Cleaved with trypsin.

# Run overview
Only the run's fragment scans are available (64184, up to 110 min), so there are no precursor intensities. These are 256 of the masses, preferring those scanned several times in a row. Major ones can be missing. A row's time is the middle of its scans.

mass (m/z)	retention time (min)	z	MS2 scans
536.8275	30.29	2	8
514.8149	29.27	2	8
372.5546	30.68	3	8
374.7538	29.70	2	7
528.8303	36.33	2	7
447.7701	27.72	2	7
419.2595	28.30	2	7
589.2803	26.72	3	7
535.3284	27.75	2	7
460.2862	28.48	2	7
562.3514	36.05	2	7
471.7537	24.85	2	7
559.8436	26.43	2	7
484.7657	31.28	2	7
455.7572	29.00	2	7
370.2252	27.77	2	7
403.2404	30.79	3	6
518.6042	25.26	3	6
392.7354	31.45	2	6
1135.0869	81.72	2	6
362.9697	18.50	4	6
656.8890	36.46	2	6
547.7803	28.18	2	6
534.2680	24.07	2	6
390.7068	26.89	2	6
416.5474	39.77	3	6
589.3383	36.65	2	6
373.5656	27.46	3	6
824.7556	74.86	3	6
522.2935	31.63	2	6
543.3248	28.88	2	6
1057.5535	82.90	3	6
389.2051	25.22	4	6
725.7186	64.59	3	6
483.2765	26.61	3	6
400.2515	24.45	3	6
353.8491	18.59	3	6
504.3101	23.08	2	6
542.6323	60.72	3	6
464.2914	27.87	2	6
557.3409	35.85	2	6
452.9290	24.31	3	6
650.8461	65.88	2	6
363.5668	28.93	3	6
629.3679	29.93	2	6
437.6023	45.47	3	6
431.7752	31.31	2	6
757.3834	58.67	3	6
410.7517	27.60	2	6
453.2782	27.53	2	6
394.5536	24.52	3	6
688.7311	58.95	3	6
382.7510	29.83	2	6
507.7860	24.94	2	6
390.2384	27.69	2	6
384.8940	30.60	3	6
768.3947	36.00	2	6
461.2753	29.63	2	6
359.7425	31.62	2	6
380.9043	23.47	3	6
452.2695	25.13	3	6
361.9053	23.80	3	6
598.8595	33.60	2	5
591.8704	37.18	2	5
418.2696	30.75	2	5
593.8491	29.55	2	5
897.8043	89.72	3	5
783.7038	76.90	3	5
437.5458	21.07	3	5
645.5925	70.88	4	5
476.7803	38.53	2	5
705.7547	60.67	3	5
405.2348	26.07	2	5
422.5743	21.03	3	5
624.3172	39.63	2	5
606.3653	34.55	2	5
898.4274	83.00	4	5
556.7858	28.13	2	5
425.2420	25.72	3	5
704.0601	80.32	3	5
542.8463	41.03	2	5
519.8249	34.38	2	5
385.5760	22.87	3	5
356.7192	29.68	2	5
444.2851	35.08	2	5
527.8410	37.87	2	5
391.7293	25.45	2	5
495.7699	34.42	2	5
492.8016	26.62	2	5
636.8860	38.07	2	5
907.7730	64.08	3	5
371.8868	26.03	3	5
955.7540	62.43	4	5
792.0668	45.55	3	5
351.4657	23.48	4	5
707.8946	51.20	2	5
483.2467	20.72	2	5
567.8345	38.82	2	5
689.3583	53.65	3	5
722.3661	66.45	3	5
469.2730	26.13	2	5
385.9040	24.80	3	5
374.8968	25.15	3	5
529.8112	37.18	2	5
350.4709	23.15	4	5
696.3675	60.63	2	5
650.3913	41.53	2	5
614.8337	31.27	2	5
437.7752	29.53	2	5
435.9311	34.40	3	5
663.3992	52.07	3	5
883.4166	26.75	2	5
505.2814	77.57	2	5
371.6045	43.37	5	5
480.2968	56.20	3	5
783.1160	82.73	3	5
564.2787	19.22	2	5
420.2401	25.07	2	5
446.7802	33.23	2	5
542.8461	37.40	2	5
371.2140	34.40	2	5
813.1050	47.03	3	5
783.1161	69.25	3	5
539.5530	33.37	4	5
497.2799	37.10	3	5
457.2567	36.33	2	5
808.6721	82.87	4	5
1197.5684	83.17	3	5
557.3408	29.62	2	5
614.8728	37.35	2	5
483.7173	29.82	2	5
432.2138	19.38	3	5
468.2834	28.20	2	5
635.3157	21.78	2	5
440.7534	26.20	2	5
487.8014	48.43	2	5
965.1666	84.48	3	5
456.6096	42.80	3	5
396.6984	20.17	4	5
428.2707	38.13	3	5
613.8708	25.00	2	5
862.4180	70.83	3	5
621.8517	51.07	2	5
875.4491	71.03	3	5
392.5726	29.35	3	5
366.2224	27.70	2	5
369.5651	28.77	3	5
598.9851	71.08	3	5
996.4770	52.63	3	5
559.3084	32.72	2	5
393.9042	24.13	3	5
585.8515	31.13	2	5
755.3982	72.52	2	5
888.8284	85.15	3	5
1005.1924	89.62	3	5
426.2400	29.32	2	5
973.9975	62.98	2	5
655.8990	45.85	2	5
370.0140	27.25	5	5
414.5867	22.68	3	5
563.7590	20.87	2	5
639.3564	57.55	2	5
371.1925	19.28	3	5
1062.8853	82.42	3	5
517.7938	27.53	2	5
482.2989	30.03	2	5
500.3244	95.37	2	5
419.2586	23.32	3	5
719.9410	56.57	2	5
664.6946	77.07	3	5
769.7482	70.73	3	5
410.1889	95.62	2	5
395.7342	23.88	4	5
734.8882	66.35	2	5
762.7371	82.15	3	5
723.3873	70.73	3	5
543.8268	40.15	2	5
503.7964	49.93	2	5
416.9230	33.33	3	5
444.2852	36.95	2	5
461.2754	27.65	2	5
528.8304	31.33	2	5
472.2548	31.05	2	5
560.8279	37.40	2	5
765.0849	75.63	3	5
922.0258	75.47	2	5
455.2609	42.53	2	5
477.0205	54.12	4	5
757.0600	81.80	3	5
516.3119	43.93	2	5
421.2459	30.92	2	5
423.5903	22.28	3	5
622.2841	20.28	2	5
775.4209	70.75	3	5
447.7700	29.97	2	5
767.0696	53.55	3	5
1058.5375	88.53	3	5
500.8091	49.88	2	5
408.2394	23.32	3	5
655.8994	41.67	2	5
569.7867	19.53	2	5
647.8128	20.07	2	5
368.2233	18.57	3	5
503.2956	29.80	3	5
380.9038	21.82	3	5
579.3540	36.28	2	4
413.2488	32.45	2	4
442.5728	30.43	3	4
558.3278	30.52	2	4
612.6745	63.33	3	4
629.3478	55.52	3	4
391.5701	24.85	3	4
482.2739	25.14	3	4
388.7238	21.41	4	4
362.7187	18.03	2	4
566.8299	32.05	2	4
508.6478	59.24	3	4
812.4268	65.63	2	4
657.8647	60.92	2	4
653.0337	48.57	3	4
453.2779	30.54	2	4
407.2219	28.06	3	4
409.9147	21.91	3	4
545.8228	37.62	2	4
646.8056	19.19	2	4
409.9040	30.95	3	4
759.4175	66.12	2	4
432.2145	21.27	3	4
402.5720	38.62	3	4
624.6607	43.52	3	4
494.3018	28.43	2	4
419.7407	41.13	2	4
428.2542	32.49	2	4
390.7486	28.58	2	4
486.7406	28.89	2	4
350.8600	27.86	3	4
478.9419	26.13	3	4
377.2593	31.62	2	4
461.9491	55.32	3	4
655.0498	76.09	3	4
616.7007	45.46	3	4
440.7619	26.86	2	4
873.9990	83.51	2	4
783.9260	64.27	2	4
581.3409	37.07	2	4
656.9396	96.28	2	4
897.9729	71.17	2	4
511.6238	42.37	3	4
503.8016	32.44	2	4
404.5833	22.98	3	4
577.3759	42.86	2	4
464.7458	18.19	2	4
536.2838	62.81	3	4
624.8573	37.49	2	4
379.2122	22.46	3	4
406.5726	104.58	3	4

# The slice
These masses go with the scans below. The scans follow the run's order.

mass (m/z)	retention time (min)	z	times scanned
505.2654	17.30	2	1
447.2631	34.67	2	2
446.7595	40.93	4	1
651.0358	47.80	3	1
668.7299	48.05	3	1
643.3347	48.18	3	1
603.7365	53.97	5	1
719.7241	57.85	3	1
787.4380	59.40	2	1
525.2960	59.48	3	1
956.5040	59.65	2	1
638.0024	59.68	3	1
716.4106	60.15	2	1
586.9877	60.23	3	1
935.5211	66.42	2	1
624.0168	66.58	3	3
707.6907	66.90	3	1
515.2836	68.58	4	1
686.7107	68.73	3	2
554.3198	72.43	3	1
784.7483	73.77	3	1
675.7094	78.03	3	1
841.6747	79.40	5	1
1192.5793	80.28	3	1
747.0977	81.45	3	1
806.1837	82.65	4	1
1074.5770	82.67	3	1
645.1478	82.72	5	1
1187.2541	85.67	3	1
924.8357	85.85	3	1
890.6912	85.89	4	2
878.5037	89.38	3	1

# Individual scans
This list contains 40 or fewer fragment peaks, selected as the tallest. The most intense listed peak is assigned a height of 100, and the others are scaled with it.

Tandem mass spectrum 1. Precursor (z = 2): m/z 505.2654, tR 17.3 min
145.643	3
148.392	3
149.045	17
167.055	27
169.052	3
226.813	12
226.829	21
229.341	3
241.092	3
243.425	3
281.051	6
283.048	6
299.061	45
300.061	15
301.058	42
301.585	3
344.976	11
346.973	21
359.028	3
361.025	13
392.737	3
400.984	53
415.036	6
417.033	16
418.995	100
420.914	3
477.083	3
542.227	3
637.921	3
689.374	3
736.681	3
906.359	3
Ranking: unidentified

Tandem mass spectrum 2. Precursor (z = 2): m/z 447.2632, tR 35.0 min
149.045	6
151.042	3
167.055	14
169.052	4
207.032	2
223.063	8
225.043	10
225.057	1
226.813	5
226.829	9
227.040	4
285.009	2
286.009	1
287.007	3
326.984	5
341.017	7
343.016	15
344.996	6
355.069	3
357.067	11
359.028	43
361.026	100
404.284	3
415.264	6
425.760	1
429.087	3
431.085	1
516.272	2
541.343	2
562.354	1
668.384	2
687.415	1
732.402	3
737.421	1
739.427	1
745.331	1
Ranking: unassigned

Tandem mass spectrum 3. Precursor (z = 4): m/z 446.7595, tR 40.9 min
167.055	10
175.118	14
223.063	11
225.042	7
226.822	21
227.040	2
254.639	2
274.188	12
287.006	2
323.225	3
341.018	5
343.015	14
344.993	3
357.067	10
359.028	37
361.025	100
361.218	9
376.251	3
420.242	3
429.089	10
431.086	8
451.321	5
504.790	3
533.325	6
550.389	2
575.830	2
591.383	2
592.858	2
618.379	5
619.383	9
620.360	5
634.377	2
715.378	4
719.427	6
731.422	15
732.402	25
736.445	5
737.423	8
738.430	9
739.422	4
Ranking:
1. (+304.21)-DLTAADGQTRK(+304.21) [90%]
Fragment annotation:
* 420.242 = b1
* 451.321 = y1
* 504.790 = y6++
* 533.325 = b2
* 575.830 = y8++
* 634.377 = b3

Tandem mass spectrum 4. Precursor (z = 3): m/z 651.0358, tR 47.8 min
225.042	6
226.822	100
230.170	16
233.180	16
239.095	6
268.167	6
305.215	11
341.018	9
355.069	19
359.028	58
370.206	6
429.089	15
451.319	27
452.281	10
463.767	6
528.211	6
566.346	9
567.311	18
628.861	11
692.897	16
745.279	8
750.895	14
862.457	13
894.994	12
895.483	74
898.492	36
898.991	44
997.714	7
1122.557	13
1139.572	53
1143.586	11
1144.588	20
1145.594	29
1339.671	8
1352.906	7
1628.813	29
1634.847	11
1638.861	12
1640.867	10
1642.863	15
Ranking:
1. (+304.21)-FDQEK(+304.21)EDK(+304.21) [90%]
Fragment annotation:
* 305.215 = intact tag
* 451.319 = y1
* 452.281 = b1
* 566.346 = y2
* 567.311 = b2
* 628.861 = b5++
* 692.897 = y6++
* 750.895 = b7++

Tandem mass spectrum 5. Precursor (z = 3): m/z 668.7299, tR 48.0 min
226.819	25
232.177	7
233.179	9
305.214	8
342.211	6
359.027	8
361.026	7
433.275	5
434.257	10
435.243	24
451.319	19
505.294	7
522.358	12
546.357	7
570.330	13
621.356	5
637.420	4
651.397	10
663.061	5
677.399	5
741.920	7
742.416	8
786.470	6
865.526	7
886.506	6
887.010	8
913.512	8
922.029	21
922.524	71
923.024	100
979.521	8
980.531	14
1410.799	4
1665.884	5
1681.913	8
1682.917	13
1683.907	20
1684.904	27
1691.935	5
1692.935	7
Ranking:
1. (+304.21)-EASK(+304.21)DTLQ(+0.98)AK(+304.21) [99%]
Fragment annotation:
* 305.214 = intact tag
* 433.275 = y5++
* 434.257 = b1
* 451.319 = y1
* 505.294 = b2
* 522.358 = y2
* 570.330 = b5++
* 651.397 = y3
* 663.061 = p-NH3+++
* 677.399 = b7++
* 741.920 = b8++
* 742.416 = b8++ isotope
* 865.526 = y5

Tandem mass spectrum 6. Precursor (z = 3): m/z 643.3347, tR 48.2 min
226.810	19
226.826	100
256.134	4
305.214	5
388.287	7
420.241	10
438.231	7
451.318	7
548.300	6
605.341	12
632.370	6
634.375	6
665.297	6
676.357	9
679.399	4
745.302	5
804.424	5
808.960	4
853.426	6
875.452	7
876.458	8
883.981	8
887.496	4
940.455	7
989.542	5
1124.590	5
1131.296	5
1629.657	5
Ranking:
1. (+304.21)-DQQQAISTM(+15.99)PGIYR [99%]
Fragment annotation:
* 305.214 = intact tag
* 420.241 = b1
* 548.300 = b2
* 605.341 = y5
* 676.357 = b3
* 804.424 = b4
* 853.426 = y7
* 875.452 = b5
* 876.458 = y8-CH4SO
* 940.455 = y8
* 989.542 = y9-CH4SO
* 1124.590 = y10

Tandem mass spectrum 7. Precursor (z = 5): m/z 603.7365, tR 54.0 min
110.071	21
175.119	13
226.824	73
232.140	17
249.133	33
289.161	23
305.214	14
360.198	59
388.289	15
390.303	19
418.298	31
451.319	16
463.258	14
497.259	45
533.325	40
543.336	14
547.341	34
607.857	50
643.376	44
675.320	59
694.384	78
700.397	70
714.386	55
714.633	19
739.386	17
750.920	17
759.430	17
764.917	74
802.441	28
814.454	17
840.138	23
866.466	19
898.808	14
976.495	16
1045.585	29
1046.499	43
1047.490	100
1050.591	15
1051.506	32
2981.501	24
Ranking:
1. (+304.21)-LVDRPTVQ(+0.98)ANEVSK(+304.21)QELHAGGR via the M+1 peak [90%]
Fragment annotation:
* 110.071 = Imm-H
* 175.119 = y1
* 232.140 = y2
* 249.133 = y5++
* 289.161 = y3
* 305.214 = intact tag
* 360.198 = y4
* 390.303 = a1
* 418.298 = b1
* 497.259 = y5
* 543.336 = b7++
* 607.857 = b8++
* 643.376 = b9++
* 700.397 = b10++
* 739.386 = y7
* 764.917 = b11++
* 814.454 = b12++

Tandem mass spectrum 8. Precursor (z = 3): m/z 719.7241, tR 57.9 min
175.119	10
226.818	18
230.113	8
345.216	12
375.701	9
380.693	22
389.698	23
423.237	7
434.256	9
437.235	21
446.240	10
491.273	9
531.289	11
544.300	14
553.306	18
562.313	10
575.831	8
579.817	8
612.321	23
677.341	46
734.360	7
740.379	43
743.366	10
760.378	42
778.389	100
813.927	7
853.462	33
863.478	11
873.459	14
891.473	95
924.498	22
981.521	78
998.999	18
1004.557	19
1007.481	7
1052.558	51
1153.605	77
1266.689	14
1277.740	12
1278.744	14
Ranking:
1. (+304.21)-EGADTLITAGAIQSNHVR [99%]
Fragment annotation:
* 175.119 = y1
* 230.113 = TAG internal
* 434.256 = b1
* 491.273 = b2
* 544.300 = b3-H2O
* 562.313 = b3
* 612.321 = y5
* 677.341 = b4
* 740.379 = y6
* 760.378 = b5-H2O
* 778.389 = b5
* 853.462 = y7
* 863.478 = a6
* 873.459 = b6-H2O
* 891.473 = b6
* 924.498 = y8
* 981.521 = y9
* 1004.557 = b7
* 1052.558 = y10
* 1153.605 = y11
* 1266.689 = y12

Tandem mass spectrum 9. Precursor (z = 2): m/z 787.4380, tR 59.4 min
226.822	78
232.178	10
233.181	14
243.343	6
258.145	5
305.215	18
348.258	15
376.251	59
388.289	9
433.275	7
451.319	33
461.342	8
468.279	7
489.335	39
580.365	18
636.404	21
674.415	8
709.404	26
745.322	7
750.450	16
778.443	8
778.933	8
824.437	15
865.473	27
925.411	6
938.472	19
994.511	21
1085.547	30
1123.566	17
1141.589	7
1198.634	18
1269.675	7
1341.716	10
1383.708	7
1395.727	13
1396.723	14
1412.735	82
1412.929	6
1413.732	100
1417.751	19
Ranking:
1. (+304.21)-AIFNDEEK(+304.21) [99%]
Fragment annotation:
* 305.215 = intact tag
* 348.258 = a1
* 376.251 = b1
* 451.319 = y1
* 461.342 = a2
* 489.335 = b2
* 580.365 = y2
* 636.404 = b3
* 709.404 = y3
* 750.450 = b4
* 778.443 = p-H2O++
* 778.933 = p-NH3++
* 824.437 = y4
* 865.473 = b5
* 938.472 = y5
* 994.511 = b6
* 1085.547 = y6
* 1123.566 = b7
* 1198.634 = y7

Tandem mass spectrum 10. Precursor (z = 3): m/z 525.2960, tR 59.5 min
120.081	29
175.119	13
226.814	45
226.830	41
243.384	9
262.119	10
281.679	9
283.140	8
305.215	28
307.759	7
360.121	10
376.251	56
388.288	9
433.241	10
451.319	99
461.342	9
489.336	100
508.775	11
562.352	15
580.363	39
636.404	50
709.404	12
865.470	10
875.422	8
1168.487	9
The same neutral mass as scan 9, at another charge and at about the same time. The peaks in common include that scan's b1, b2, b3, b5, y1, y2 and y3.
Ranking:
1. (+304.21)-AIFNDEEK(+304.21) [99%]
Fragment annotation:
* 120.081 = Imm-F
* 262.119 = FN internal
* 281.679 = y2-H2O++
* 305.215 = intact tag
* 376.251 = b1
* 451.319 = y1
* 461.342 = a2
* 489.336 = b2
* 562.352 = y2-H2O
* 580.363 = y2
* 636.404 = b3
* 709.404 = y3
* 865.470 = b5

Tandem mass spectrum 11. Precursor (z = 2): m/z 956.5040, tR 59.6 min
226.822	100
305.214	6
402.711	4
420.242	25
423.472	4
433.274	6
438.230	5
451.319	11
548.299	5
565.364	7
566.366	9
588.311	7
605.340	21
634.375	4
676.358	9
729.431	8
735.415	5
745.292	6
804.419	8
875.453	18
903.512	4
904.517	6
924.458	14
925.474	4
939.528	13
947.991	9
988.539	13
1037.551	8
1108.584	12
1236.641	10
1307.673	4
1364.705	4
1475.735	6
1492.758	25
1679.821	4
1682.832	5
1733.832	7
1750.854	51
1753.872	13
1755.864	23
Relative to scan 6, the neutral mass is about 15.99 Da lighter. The peaks in common include that scan's b1, b2, b3, b4, b5 and y5. Shifted by that mass: scan 6's y8 to 924.458, y10 to 1108.584.
Ranking:
1. (+304.21)-DQQQAISTMPGIYR [90%]
Fragment annotation:
* 305.214 = intact tag
* 420.242 = b1
* 548.299 = b2
* 588.311 = y5-NH3
* 605.340 = y5
* 676.358 = b3
* 804.419 = b4
* 875.453 = b5
* 924.458 = y8
* 947.991 = p-NH3++
* 988.539 = b6
* 1037.551 = y9
* 1108.584 = y10
* 1236.641 = y11
* 1307.673 = b9
* 1364.705 = y12
* 1475.735 = y13-NH3
* 1492.758 = y13

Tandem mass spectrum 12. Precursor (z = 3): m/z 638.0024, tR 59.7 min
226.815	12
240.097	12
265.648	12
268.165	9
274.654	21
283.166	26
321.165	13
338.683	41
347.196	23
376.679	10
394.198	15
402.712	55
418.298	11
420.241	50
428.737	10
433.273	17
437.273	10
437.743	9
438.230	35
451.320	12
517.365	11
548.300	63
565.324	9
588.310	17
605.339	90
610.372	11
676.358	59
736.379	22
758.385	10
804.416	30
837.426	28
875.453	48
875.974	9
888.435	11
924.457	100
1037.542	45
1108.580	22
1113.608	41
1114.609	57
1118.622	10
The same neutral mass as scan 11, at another charge and at about the same time. Recurring here: that scan's b2, b3, b4, b5, y5, y8, y9 and y10.
Ranking:
1. (+304.21)-DQQQAISTMPGIYR [99%]
Fragment annotation:
* 268.165 = PGI internal
* 420.241 = b1
* 548.300 = b2
* 588.310 = y5-NH3
* 605.339 = y5
* 676.358 = b3
* 736.379 = y6
* 804.416 = b4
* 837.426 = y7
* 875.453 = b5
* 924.457 = y8
* 1037.542 = y9
* 1108.580 = y10

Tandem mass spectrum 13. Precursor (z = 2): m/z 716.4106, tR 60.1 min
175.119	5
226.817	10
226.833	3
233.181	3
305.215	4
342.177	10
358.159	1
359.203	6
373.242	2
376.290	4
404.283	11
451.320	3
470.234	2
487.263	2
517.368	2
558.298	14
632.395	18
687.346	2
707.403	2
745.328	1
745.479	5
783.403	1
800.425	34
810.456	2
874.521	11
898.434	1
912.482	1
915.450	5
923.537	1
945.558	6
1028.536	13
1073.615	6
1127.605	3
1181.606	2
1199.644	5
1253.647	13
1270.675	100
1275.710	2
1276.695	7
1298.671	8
Ranking:
1. (+304.21)-VLDIEAQPSR [99%]
Fragment annotation:
* 175.119 = y1
* 305.215 = intact tag
* 342.177 = y3-NH3
* 358.159 = DIE internal
* 359.203 = y3
* 376.290 = a1
* 404.283 = b1
* 470.234 = y4-NH3
* 487.263 = y4
* 517.368 = b2
* 558.298 = y5
* 632.395 = b3
* 687.346 = y6
* 707.403 = p-H2O++
* 745.479 = b4
* 783.403 = y7-NH3
* 800.425 = y7
* 874.521 = b5
* 898.434 = y8-NH3
* 915.450 = y8
* 945.558 = b6
* 1028.536 = y9
* 1073.615 = b7

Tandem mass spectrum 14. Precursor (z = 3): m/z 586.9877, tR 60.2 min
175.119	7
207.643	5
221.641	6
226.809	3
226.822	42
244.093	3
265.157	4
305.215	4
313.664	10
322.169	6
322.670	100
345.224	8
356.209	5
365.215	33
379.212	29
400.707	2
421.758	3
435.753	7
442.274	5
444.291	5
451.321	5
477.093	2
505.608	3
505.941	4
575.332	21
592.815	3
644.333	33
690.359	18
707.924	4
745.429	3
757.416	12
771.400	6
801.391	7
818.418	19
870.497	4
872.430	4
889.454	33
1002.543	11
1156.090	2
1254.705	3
Ranking:
1. (+304.21)-HSDILAQDMVAVR [99%]
Fragment annotation:
* 175.119 = y1
* 221.641 = b1++
* 244.093 = QD internal
* 265.157 = b2++
* 305.215 = intact tag
* 313.664 = b3-H2O++
* 322.670 = b3++
* 345.224 = y3
* 379.212 = b4++
* 400.707 = y7-H2O++
* 435.753 = b5++
* 442.274 = b1
* 444.291 = y4
* 575.332 = y5
* 592.815 = b8++
* 644.333 = b3
* 690.359 = y6
* 757.416 = b4
* 801.391 = y7-NH3
* 818.418 = y7
* 870.497 = b5
* 872.430 = y8-NH3
* 889.454 = y8
* 1002.543 = y9

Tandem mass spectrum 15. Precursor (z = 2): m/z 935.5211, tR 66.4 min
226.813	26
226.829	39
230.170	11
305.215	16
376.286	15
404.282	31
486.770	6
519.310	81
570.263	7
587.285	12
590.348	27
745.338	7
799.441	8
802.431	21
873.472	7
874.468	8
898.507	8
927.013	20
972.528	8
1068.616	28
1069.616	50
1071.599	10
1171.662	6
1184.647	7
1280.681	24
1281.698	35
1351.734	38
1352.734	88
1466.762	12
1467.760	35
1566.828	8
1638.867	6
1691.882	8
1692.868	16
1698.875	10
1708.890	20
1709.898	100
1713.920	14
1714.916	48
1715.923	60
Ranking:
1. (+304.21)-VDAPDAVVVIGSGPNR [99%]
Fragment annotation:
* 305.215 = intact tag
* 376.286 = a1
* 404.282 = b1
* 519.310 = b2
* 570.263 = y6-NH3
* 587.285 = y6
* 590.348 = b3
* 799.441 = y8
* 802.431 = b5
* 873.472 = b6
* 898.507 = y9
* 927.013 = p-NH3++
* 972.528 = b7
* 1068.616 = y11
* 1071.599 = b8
* 1280.681 = y13
* 1351.734 = y14
* 1466.762 = y15

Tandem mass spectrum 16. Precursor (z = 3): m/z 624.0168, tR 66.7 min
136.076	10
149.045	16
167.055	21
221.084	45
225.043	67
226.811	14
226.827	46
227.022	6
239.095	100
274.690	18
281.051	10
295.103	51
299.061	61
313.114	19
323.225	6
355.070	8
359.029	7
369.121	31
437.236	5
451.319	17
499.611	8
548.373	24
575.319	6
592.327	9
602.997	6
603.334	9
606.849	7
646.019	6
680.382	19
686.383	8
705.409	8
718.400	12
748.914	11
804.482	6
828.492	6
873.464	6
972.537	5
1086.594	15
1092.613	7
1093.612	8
Ranking:
1. (+304.21)-VDAPDAVVVIGSGPNR [60%]
2. anything else [40%]
Fragment annotation:
* 592.327 = y12++
* 873.464 = b6
* 972.537 = b7

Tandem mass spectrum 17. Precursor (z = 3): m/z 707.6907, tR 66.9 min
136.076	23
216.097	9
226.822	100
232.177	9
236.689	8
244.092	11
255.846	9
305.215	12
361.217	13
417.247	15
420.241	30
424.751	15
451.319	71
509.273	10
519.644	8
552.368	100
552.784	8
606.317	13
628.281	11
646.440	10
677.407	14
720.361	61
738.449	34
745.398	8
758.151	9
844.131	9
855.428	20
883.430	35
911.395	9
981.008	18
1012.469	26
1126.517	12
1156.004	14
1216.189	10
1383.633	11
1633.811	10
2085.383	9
Ranking:
1. (+304.21)-DWNYENEQWTK(+304.21) [99%]
Fragment annotation:
* 136.076 = Imm-Y
* 216.097 = EN-CO internal
* 244.092 = EN internal
* 305.215 = intact tag
* 361.217 = y3-NH3++
* 420.241 = b1
* 424.751 = y4-H2O++
* 451.319 = y1
* 552.368 = y2
* 606.317 = b2
* 720.361 = b3
* 738.449 = y3
* 855.428 = a4
* 883.430 = b4
* 1012.469 = b5
* 1126.517 = b6
* 1383.633 = b8

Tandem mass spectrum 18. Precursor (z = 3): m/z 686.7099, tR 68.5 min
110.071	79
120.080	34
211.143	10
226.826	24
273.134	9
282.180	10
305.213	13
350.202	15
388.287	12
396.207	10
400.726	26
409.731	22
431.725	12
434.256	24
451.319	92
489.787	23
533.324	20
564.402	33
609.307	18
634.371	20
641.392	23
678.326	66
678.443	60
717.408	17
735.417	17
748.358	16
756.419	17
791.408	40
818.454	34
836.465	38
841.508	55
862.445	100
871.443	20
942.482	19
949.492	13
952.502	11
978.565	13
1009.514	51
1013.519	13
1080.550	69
Ranking:
1. (+304.21)-EEDLAFAHYNLK(+304.21) [99%]
Fragment annotation:
* 110.071 = Imm-H
* 120.080 = Imm-F
* 305.213 = intact tag
* 434.256 = b1
* 451.319 = y1
* 489.787 = y5++
* 564.402 = y2
* 609.307 = b8++
* 678.326 = b3
* 678.443 = y3
* 791.408 = b4
* 841.508 = y4
* 862.445 = b5
* 978.565 = y5
* 1009.514 = b6
* 1080.550 = b7

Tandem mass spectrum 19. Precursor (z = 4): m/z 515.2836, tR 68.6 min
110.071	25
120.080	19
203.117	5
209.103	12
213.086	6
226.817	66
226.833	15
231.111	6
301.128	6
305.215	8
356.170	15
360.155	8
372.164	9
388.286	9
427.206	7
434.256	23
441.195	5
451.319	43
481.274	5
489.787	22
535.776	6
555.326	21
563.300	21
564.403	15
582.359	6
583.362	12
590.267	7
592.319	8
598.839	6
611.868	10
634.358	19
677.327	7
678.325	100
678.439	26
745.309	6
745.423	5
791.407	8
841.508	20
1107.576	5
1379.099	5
Same neutral mass as scan 18, in a different charge state and at about the same time. The peaks in common include scan 18's b1, b3, b4, y1, y2, y3, y4 and y5++.
Ranking:
1. (+304.21)-EEDLAFAHYNLK(+304.21) [99%]
Fragment annotation:
* 110.071 = Imm-H
* 120.080 = Imm-F
* 209.103 = AH internal
* 301.128 = HY internal
* 305.215 = intact tag
* 356.170 = FAH internal
* 372.164 = AHY internal
* 427.206 = AFAH internal
* 434.256 = b1
* 451.319 = y1
* 481.274 = y5-NH3++
* 489.787 = y5++
* 563.300 = b2
* 564.403 = y2
* 598.839 = y7++
* 634.358 = y8++
* 678.325 = b3
* 678.439 = y3
* 791.407 = b4
* 841.508 = y4

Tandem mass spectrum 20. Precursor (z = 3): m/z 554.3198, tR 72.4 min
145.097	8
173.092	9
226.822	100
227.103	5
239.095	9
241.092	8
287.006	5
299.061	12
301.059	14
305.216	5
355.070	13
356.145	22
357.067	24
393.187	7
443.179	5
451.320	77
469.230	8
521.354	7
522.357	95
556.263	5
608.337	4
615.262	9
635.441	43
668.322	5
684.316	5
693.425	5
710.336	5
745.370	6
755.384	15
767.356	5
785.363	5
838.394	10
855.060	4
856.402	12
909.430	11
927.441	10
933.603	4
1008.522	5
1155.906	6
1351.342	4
Ranking:
1. TASPEEIGAAVLAK(+304.21) [99%]
Fragment annotation:
* 145.097 = a2
* 173.092 = b2
* 227.103 = PE internal
* 305.216 = intact tag
* 356.145 = PEE internal
* 443.179 = SPEE internal
* 451.320 = y1
* 469.230 = PEEI internal
* 522.357 = y2
* 615.262 = b6
* 635.441 = y3
* 710.336 = b7-H2O
* 767.356 = b8-H2O
* 785.363 = b8
* 838.394 = b9-H2O
* 856.402 = b9
* 909.430 = b10-H2O
* 927.441 = b10
* 933.603 = y7

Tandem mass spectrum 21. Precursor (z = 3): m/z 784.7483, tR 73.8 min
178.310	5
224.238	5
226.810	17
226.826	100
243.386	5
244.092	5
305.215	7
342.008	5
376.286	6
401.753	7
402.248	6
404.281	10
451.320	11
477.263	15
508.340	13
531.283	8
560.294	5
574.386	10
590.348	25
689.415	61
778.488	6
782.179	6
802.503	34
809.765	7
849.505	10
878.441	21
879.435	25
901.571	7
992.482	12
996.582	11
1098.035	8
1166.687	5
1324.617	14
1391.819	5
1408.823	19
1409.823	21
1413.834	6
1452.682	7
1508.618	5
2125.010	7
Ranking:
1. (+304.21)-GDLVLVGATTENPSYELNR [99%]
Fragment annotation:
* 305.215 = intact tag
* 402.248 = y3
* 477.263 = b2
* 531.283 = y4
* 590.348 = b3
* 689.415 = b4
* 802.503 = b5
* 878.441 = y7
* 901.571 = b6
* 992.482 = y8

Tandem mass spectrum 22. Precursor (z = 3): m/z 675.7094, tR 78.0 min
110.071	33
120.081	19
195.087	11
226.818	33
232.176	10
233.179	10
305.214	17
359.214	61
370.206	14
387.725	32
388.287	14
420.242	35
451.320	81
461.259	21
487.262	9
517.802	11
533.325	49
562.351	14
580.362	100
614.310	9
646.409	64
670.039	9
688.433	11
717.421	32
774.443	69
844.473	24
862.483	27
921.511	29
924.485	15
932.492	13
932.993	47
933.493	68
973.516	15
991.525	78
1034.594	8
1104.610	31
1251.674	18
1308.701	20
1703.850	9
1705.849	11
Ranking:
1. (+304.21)-DLIESELFGHEK(+304.21) [99%]
Fragment annotation:
* 110.071 = Imm-H
* 120.081 = Imm-F
* 195.087 = GH internal
* 305.214 = intact tag
* 359.214 = y3++
* 387.725 = y4++
* 420.242 = b1
* 451.320 = y1
* 461.259 = y5++
* 517.802 = y6++
* 533.325 = b2
* 562.351 = y2-H2O
* 580.362 = y2
* 646.409 = b3
* 670.039 = p-NH3+++
* 717.421 = y3
* 774.443 = y4
* 844.473 = b5-H2O
* 862.483 = b5
* 921.511 = y5
* 973.516 = b6-H2O
* 991.525 = b6
* 1034.594 = y6
* 1104.610 = b7
* 1251.674 = b8
* 1308.701 = b9

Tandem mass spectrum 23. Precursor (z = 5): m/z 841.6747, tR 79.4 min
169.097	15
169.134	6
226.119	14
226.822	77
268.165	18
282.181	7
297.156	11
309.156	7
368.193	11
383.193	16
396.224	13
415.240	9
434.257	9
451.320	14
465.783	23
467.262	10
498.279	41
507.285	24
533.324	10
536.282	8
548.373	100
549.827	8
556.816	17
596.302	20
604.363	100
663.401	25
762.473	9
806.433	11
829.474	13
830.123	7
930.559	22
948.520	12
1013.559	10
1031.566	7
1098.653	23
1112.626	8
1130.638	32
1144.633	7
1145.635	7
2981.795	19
Ranking:
1. (+304.21)-EVAPQTTVPAVQAEPIAAPVPVAPTPAQAPAPAVDPK(+304.21) [90%]
Fragment annotation:
* 169.097 = AP internal
* 226.119 = PQ internal
* 268.165 = VAP internal
* 282.181 = PIA internal
* 297.156 = APQ internal
* 368.193 = PAQA internal
* 383.193 = PAVD internal
* 396.224 = VAPQ internal
* 434.257 = b1
* 451.320 = y1
* 465.783 = y6++
* 467.262 = PAVQA internal
* 533.324 = b2
* 536.282 = PAQAPA internal
* 548.373 = y2
* 549.827 = y8++
* 596.302 = PAVQAE internal
* 604.363 = b3
* 663.401 = y3
* 762.473 = y4
* 829.474 = b5
* 930.559 = y6
* 1013.559 = b7-H2O
* 1031.566 = b7
* 1098.653 = y8
* 1112.626 = b8-H2O
* 1130.638 = b8

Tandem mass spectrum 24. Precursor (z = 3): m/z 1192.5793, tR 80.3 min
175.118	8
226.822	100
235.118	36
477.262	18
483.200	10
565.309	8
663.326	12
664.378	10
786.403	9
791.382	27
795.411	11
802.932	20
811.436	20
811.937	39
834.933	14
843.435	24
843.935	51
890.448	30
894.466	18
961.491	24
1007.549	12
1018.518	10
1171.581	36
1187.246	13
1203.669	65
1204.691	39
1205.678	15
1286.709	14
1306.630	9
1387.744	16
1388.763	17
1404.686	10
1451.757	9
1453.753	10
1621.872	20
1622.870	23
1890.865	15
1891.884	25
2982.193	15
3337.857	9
Ranking:
1. (+304.21)-GDGEQVAGGETVANWDPHTM(+15.99)PVITEVSGFVR [99%]
Fragment annotation:
* 175.118 = y1
* 477.262 = b2
* 483.200 = PHTM(+15.99) internal
* 565.309 = y5
* 663.326 = b4
* 664.378 = y6
* 786.403 = y14-NH3++
* 791.382 = b5
* 811.436 = y15-CH4SO++
* 811.937 = y15-CH4SO++ isotope
* 843.435 = y15++
* 890.448 = b6
* 894.466 = y8
* 961.491 = b7
* 1007.549 = y9
* 1018.518 = b8
* 1203.669 = y11
* 1286.709 = y12-CH4SO
* 1404.686 = b12
* 1451.757 = y13
* 1621.872 = y15-CH4SO
* 1622.870 = y15-CH4SO isotope
* 1890.865 = b16
* 1891.884 = b16 isotope

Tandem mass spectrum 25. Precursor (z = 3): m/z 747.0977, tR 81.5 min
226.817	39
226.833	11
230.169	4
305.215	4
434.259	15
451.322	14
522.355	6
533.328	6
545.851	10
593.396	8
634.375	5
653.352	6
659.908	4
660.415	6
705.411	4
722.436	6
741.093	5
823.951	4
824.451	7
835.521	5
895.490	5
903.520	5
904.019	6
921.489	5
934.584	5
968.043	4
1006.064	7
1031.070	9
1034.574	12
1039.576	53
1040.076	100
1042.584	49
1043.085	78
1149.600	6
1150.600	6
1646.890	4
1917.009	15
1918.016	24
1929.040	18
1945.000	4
Ranking:
1. (+304.21)-EVTASEIDRVIEAAK(+304.21) [99%]
Fragment annotation:
* 305.215 = intact tag
* 434.259 = b1
* 451.322 = y1
* 522.355 = y2
* 533.328 = b2
* 545.851 = y7++
* 593.396 = y3
* 634.375 = b3
* 653.352 = b9++
* 659.908 = y9++
* 660.415 = y9++ isotope
* 705.411 = b4
* 722.436 = y4
* 741.093 = p-H2O+++
* 823.951 = b12++
* 824.451 = b12++ isotope
* 835.521 = y5
* 903.520 = y14++
* 904.019 = y14++ isotope
* 921.489 = b6
* 934.584 = y6
* 1034.574 = b7
* 1149.600 = b8
* 1150.600 = b8 isotope
* 1646.890 = b12

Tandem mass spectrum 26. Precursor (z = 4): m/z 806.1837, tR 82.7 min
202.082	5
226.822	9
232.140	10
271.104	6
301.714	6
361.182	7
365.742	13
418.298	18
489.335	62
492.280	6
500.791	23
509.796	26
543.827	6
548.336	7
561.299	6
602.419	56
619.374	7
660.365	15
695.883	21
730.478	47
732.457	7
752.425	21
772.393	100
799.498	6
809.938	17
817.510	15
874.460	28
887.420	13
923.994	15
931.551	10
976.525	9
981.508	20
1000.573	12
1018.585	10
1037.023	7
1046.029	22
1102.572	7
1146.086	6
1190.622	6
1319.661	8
Ranking:
1. (+304.21)-LALQSNSLEDVEDLAK(+304.21)DPNSIEGR [99%]
Fragment annotation:
* 202.082 = SN internal
* 232.140 = y2
* 361.182 = y3
* 418.298 = b1
* 489.335 = b2
* 548.336 = K(+304.21)D internal
* 561.299 = y5
* 602.419 = b3
* 619.374 = AK(+304.21)D internal
* 660.365 = y9++
* 695.883 = y10++
* 730.478 = b4
* 732.457 = DLAK(+304.21) internal
* 752.425 = y11++
* 772.393 = y7
* 799.498 = b5-H2O
* 809.938 = y12++
* 817.510 = b5
* 874.460 = y13++
* 887.420 = y8
* 923.994 = y14++
* 931.551 = b6
* 981.508 = y15++
* 1000.573 = b7-H2O
* 1018.585 = b7
* 1037.023 = y16-H2O++
* 1046.029 = y16++
* 1102.572 = y17++
* 1146.086 = y18++

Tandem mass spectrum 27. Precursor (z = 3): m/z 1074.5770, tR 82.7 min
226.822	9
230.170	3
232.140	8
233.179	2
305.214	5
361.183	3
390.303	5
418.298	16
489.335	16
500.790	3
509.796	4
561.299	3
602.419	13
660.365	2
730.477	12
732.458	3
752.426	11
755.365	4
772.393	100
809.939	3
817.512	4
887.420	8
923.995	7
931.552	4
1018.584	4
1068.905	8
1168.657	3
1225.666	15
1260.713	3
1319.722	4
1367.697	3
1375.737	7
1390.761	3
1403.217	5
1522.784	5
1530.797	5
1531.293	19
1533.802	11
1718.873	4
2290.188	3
The same neutral mass as scan 26, at another charge and at about the same time. Shared peaks include that scan's y3, y5, y7, y8, y9++, y11++, y12++ and y14++.
Ranking:
1. (+304.21)-LALQSNSLEDVEDLAK(+304.21)DPNSIEGR [99%]
Fragment annotation:
* 232.140 = y2
* 305.214 = intact tag
* 361.183 = y3
* 390.303 = a1
* 418.298 = b1
* 489.335 = b2
* 561.299 = y5
* 602.419 = b3
* 660.365 = y9++
* 730.477 = b4
* 732.458 = DLAK(+304.21) internal
* 752.426 = y11++
* 755.365 = y7-NH3
* 772.393 = y7
* 809.939 = y12++
* 817.512 = b5
* 887.420 = y8
* 923.995 = y14++
* 931.552 = b6
* 1018.584 = b7
* 1068.905 = p-NH3+++
* 1225.666 = b17++
* 1260.713 = b9
* 1319.722 = y9
* 1375.737 = b10
* 1390.761 = y10
* 1718.873 = b13

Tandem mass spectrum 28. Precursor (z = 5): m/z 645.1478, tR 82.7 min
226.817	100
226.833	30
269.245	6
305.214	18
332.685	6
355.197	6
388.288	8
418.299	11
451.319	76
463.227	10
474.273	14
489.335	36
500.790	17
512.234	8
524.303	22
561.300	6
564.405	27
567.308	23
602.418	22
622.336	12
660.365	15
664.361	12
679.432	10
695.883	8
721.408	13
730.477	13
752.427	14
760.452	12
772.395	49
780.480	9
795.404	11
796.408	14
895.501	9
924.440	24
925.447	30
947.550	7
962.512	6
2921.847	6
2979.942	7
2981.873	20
The same neutral mass as scan 26, in a different charge state and at about the same time. Shared peaks include scan 26's b2, b3, b4, y5, y7, y9++, y10++ and y11++.
Ranking:
1. (+304.21)-LALQSNSLEDVEDLAK(+304.21)DPNSIEGR [90%]
Fragment annotation:
* 305.214 = intact tag
* 418.299 = b1
* 489.335 = b2
* 561.300 = y5
* 602.418 = b3
* 660.365 = y9++
* 695.883 = y10++
* 730.477 = b4
* 752.427 = y11++
* 772.395 = y7
Probable second peptide in the scan: (+304.21)-FDPMEIDTDIK(+304.21) (3+), giving y1 451.319, y2 564.405, b2 567.308, b3 664.361, y3 679.432, y4 780.480, b4 795.404, y5 895.501, b5 924.440

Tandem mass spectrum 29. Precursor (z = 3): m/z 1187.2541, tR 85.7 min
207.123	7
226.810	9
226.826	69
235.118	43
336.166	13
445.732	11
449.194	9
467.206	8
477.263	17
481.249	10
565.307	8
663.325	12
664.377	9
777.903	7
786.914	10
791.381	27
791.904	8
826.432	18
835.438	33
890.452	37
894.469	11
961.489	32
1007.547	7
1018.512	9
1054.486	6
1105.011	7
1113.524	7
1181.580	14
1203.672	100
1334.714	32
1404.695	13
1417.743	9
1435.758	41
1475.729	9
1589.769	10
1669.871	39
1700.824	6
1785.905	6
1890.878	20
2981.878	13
Against scan 24, this peptide measures about 15.98 Da lighter. Shared peaks include that scan's b8, b12, b16, y5, y6, y8, y9 and y11. Moved by the same mass, divided by the ion's charge: scan 24's y13 to 1435.758, y15++ to 835.438.
Ranking:
1. (+304.21)-GDGEQVAGGETVANWDPHTMPVITEVSGFVR [99%]
Fragment annotation:
* 207.123 = PH-CO internal
* 235.118 = PH internal
* 336.166 = PHT internal
* 467.206 = PHTM internal
* 477.263 = b2
* 565.307 = y5
* 663.325 = b4
* 664.377 = y6
* 777.903 = y14-H2O++
* 786.914 = y14++
* 791.381 = b5
* 826.432 = y15-H2O++
* 835.438 = y15++
* 890.452 = b6
* 894.469 = y8
* 961.489 = b7
* 1007.547 = y9
* 1018.512 = b8
* 1054.486 = b18-NH3++
* 1105.011 = b19-NH3++
* 1113.524 = b19++
* 1181.580 = p-NH3+++
* 1203.672 = y11
* 1334.714 = y12
* 1404.695 = b12
* 1417.743 = y13-H2O
* 1435.758 = y13
* 1475.729 = b13
* 1589.769 = b14
* 1669.871 = y15
* 1890.878 = b16

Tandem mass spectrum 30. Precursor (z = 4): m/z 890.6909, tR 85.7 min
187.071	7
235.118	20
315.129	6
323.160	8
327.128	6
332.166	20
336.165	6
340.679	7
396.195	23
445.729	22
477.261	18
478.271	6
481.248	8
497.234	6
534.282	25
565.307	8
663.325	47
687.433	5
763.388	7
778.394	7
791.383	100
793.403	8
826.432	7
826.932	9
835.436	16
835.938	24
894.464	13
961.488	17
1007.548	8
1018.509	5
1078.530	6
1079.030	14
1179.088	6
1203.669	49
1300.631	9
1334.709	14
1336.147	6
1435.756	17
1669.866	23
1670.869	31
The same neutral mass as scan 29, in a different charge state and at about the same time. The peaks in common include scan 29's y5, y8, y9, y11, y12, y13, y15 and y15++.
Ranking:
1. (+304.21)-GDGEQVAGGETVANWDPHTMPVITEVSGFVR [99%]
Fragment annotation:
* 187.071 = GE internal
* 235.118 = PH internal
* 315.129 = GEQ internal
* 336.165 = PHT internal
* 477.261 = b2
* 478.271 = y4
* 534.282 = b3
* 565.307 = y5
* 663.325 = b4
* 763.388 = a5
* 778.394 = y14-NH3++
* 791.383 = b5
* 826.432 = y15-H2O++
* 826.932 = y15-H2O++ isotope
* 835.436 = y15++
* 835.938 = y15++ isotope
* 894.464 = y8
* 961.488 = b7
* 1007.548 = y9
* 1018.509 = b8
* 1078.530 = y19++
* 1079.030 = y19++ isotope
* 1203.669 = y11
* 1334.709 = y12
* 1435.756 = y13
* 1669.866 = y15
* 1670.869 = y15 isotope

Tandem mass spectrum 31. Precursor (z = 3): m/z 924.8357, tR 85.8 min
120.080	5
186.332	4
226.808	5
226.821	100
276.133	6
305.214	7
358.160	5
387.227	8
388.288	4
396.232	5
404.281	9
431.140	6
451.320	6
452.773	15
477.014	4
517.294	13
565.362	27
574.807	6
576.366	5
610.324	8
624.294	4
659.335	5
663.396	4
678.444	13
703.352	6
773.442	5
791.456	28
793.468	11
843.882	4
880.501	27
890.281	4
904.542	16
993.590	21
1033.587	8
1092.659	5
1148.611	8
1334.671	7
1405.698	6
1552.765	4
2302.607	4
Ranking:
1. (+304.21)-VTASQLEDADAFQVISDINK(+304.21) [99%]
Fragment annotation:
* 120.080 = Imm-F
* 276.133 = FQ internal
* 305.214 = intact tag
* 358.160 = LED internal
* 404.281 = b1
* 431.140 = EDAD internal
* 451.320 = y1
* 565.362 = y2
* 576.366 = b3
* 663.396 = b4
* 678.444 = y3
* 773.442 = b5-H2O
* 791.456 = b5
* 793.468 = y4
* 880.501 = y5
* 904.542 = b6
* 993.590 = y6
* 1033.587 = b7
* 1092.659 = y7
* 1148.611 = b8
* 1334.671 = b10
* 1405.698 = b11
* 1552.765 = b12

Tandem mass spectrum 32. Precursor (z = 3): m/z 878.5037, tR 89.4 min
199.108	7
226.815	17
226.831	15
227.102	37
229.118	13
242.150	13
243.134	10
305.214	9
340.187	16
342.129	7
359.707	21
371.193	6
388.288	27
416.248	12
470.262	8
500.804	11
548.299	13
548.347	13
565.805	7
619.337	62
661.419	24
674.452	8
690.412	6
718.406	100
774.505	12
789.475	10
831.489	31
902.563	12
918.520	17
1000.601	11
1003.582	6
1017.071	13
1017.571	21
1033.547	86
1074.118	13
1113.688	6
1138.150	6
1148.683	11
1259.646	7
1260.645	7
Ranking:
1. (+304.21)-GGEAVLSDPELLDK(+304.21)IQLEV [99%]
Fragment annotation:
* 199.108 = PE-CO internal
* 227.102 = PE internal
* 229.118 = y2-H2O
* 242.150 = IQ internal
* 243.134 = EL internal
* 305.214 = intact tag
* 340.187 = PEL internal
* 342.129 = DPE internal
* 371.193 = QLE internal
* 470.262 = y4-H2O
* 548.299 = b3
* 619.337 = b4
* 661.419 = LDK(+304.21) internal
* 674.452 = K(+304.21)IQ internal
* 690.412 = a5
* 718.406 = b5
* 774.505 = LLDK(+304.21) internal
* 789.475 = DK(+304.21)IQ internal
* 831.489 = b6
* 918.520 = b7
* 1000.601 = PELLDK(+304.21) internal
* 1017.071 = b14++
* 1017.571 = b14++ isotope
* 1033.547 = b8
* 1148.683 = y7
* 1259.646 = b10
* 1260.645 = b10 isotope

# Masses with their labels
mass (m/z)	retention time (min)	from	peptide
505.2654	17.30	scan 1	unlabelled
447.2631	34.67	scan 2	unlabelled
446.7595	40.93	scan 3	(+304.21)-DLTAADGQTRK(+304.21)
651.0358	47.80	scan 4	(+304.21)-FDQEK(+304.21)EDK(+304.21)
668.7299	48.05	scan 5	(+304.21)-EASK(+304.21)DTLQ(+0.98)AK(+304.21)
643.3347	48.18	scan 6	(+304.21)-DQQQAISTM(+15.99)PGIYR
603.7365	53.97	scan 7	(+304.21)-LVDRPTVQ(+0.98)ANEVSK(+304.21)QELHAGGR via the M+1 peak
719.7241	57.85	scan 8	(+304.21)-EGADTLITAGAIQSNHVR
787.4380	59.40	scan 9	(+304.21)-AIFNDEEK(+304.21)
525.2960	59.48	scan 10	(+304.21)-AIFNDEEK(+304.21)
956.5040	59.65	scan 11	(+304.21)-DQQQAISTMPGIYR
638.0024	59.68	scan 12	(+304.21)-DQQQAISTMPGIYR
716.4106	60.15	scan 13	(+304.21)-VLDIEAQPSR
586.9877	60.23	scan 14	(+304.21)-HSDILAQDMVAVR
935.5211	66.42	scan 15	(+304.21)-VDAPDAVVVIGSGPNR
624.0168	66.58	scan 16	(+304.21)-VDAPDAVVVIGSGPNR (uncertain)
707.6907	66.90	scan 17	(+304.21)-DWNYENEQWTK(+304.21)
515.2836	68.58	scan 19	(+304.21)-EEDLAFAHYNLK(+304.21)
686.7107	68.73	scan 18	(+304.21)-EEDLAFAHYNLK(+304.21)
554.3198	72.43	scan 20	TASPEEIGAAVLAK(+304.21)
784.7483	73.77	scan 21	(+304.21)-GDLVLVGATTENPSYELNR
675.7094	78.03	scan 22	(+304.21)-DLIESELFGHEK(+304.21)
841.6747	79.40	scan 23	(+304.21)-EVAPQTTVPAVQAEPIAAPVPVAPTPAQAPAPAVDPK(+304.21)
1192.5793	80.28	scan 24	(+304.21)-GDGEQVAGGETVANWDPHTM(+15.99)PVITEVSGFVR
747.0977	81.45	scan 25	(+304.21)-EVTASEIDRVIEAAK(+304.21)
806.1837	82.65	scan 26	(+304.21)-LALQSNSLEDVEDLAK(+304.21)DPNSIEGR
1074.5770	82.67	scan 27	(+304.21)-LALQSNSLEDVEDLAK(+304.21)DPNSIEGR
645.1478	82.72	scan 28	(+304.21)-LALQSNSLEDVEDLAK(+304.21)DPNSIEGR
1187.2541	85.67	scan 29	(+304.21)-GDGEQVAGGETVANWDPHTMPVITEVSGFVR
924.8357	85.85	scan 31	(+304.21)-VTASQLEDADAFQVISDINK(+304.21)
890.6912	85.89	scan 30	(+304.21)-GDGEQVAGGETVANWDPHTMPVITEVSGFVR
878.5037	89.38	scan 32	(+304.21)-GGEAVLSDPELLDK(+304.21)IQLEV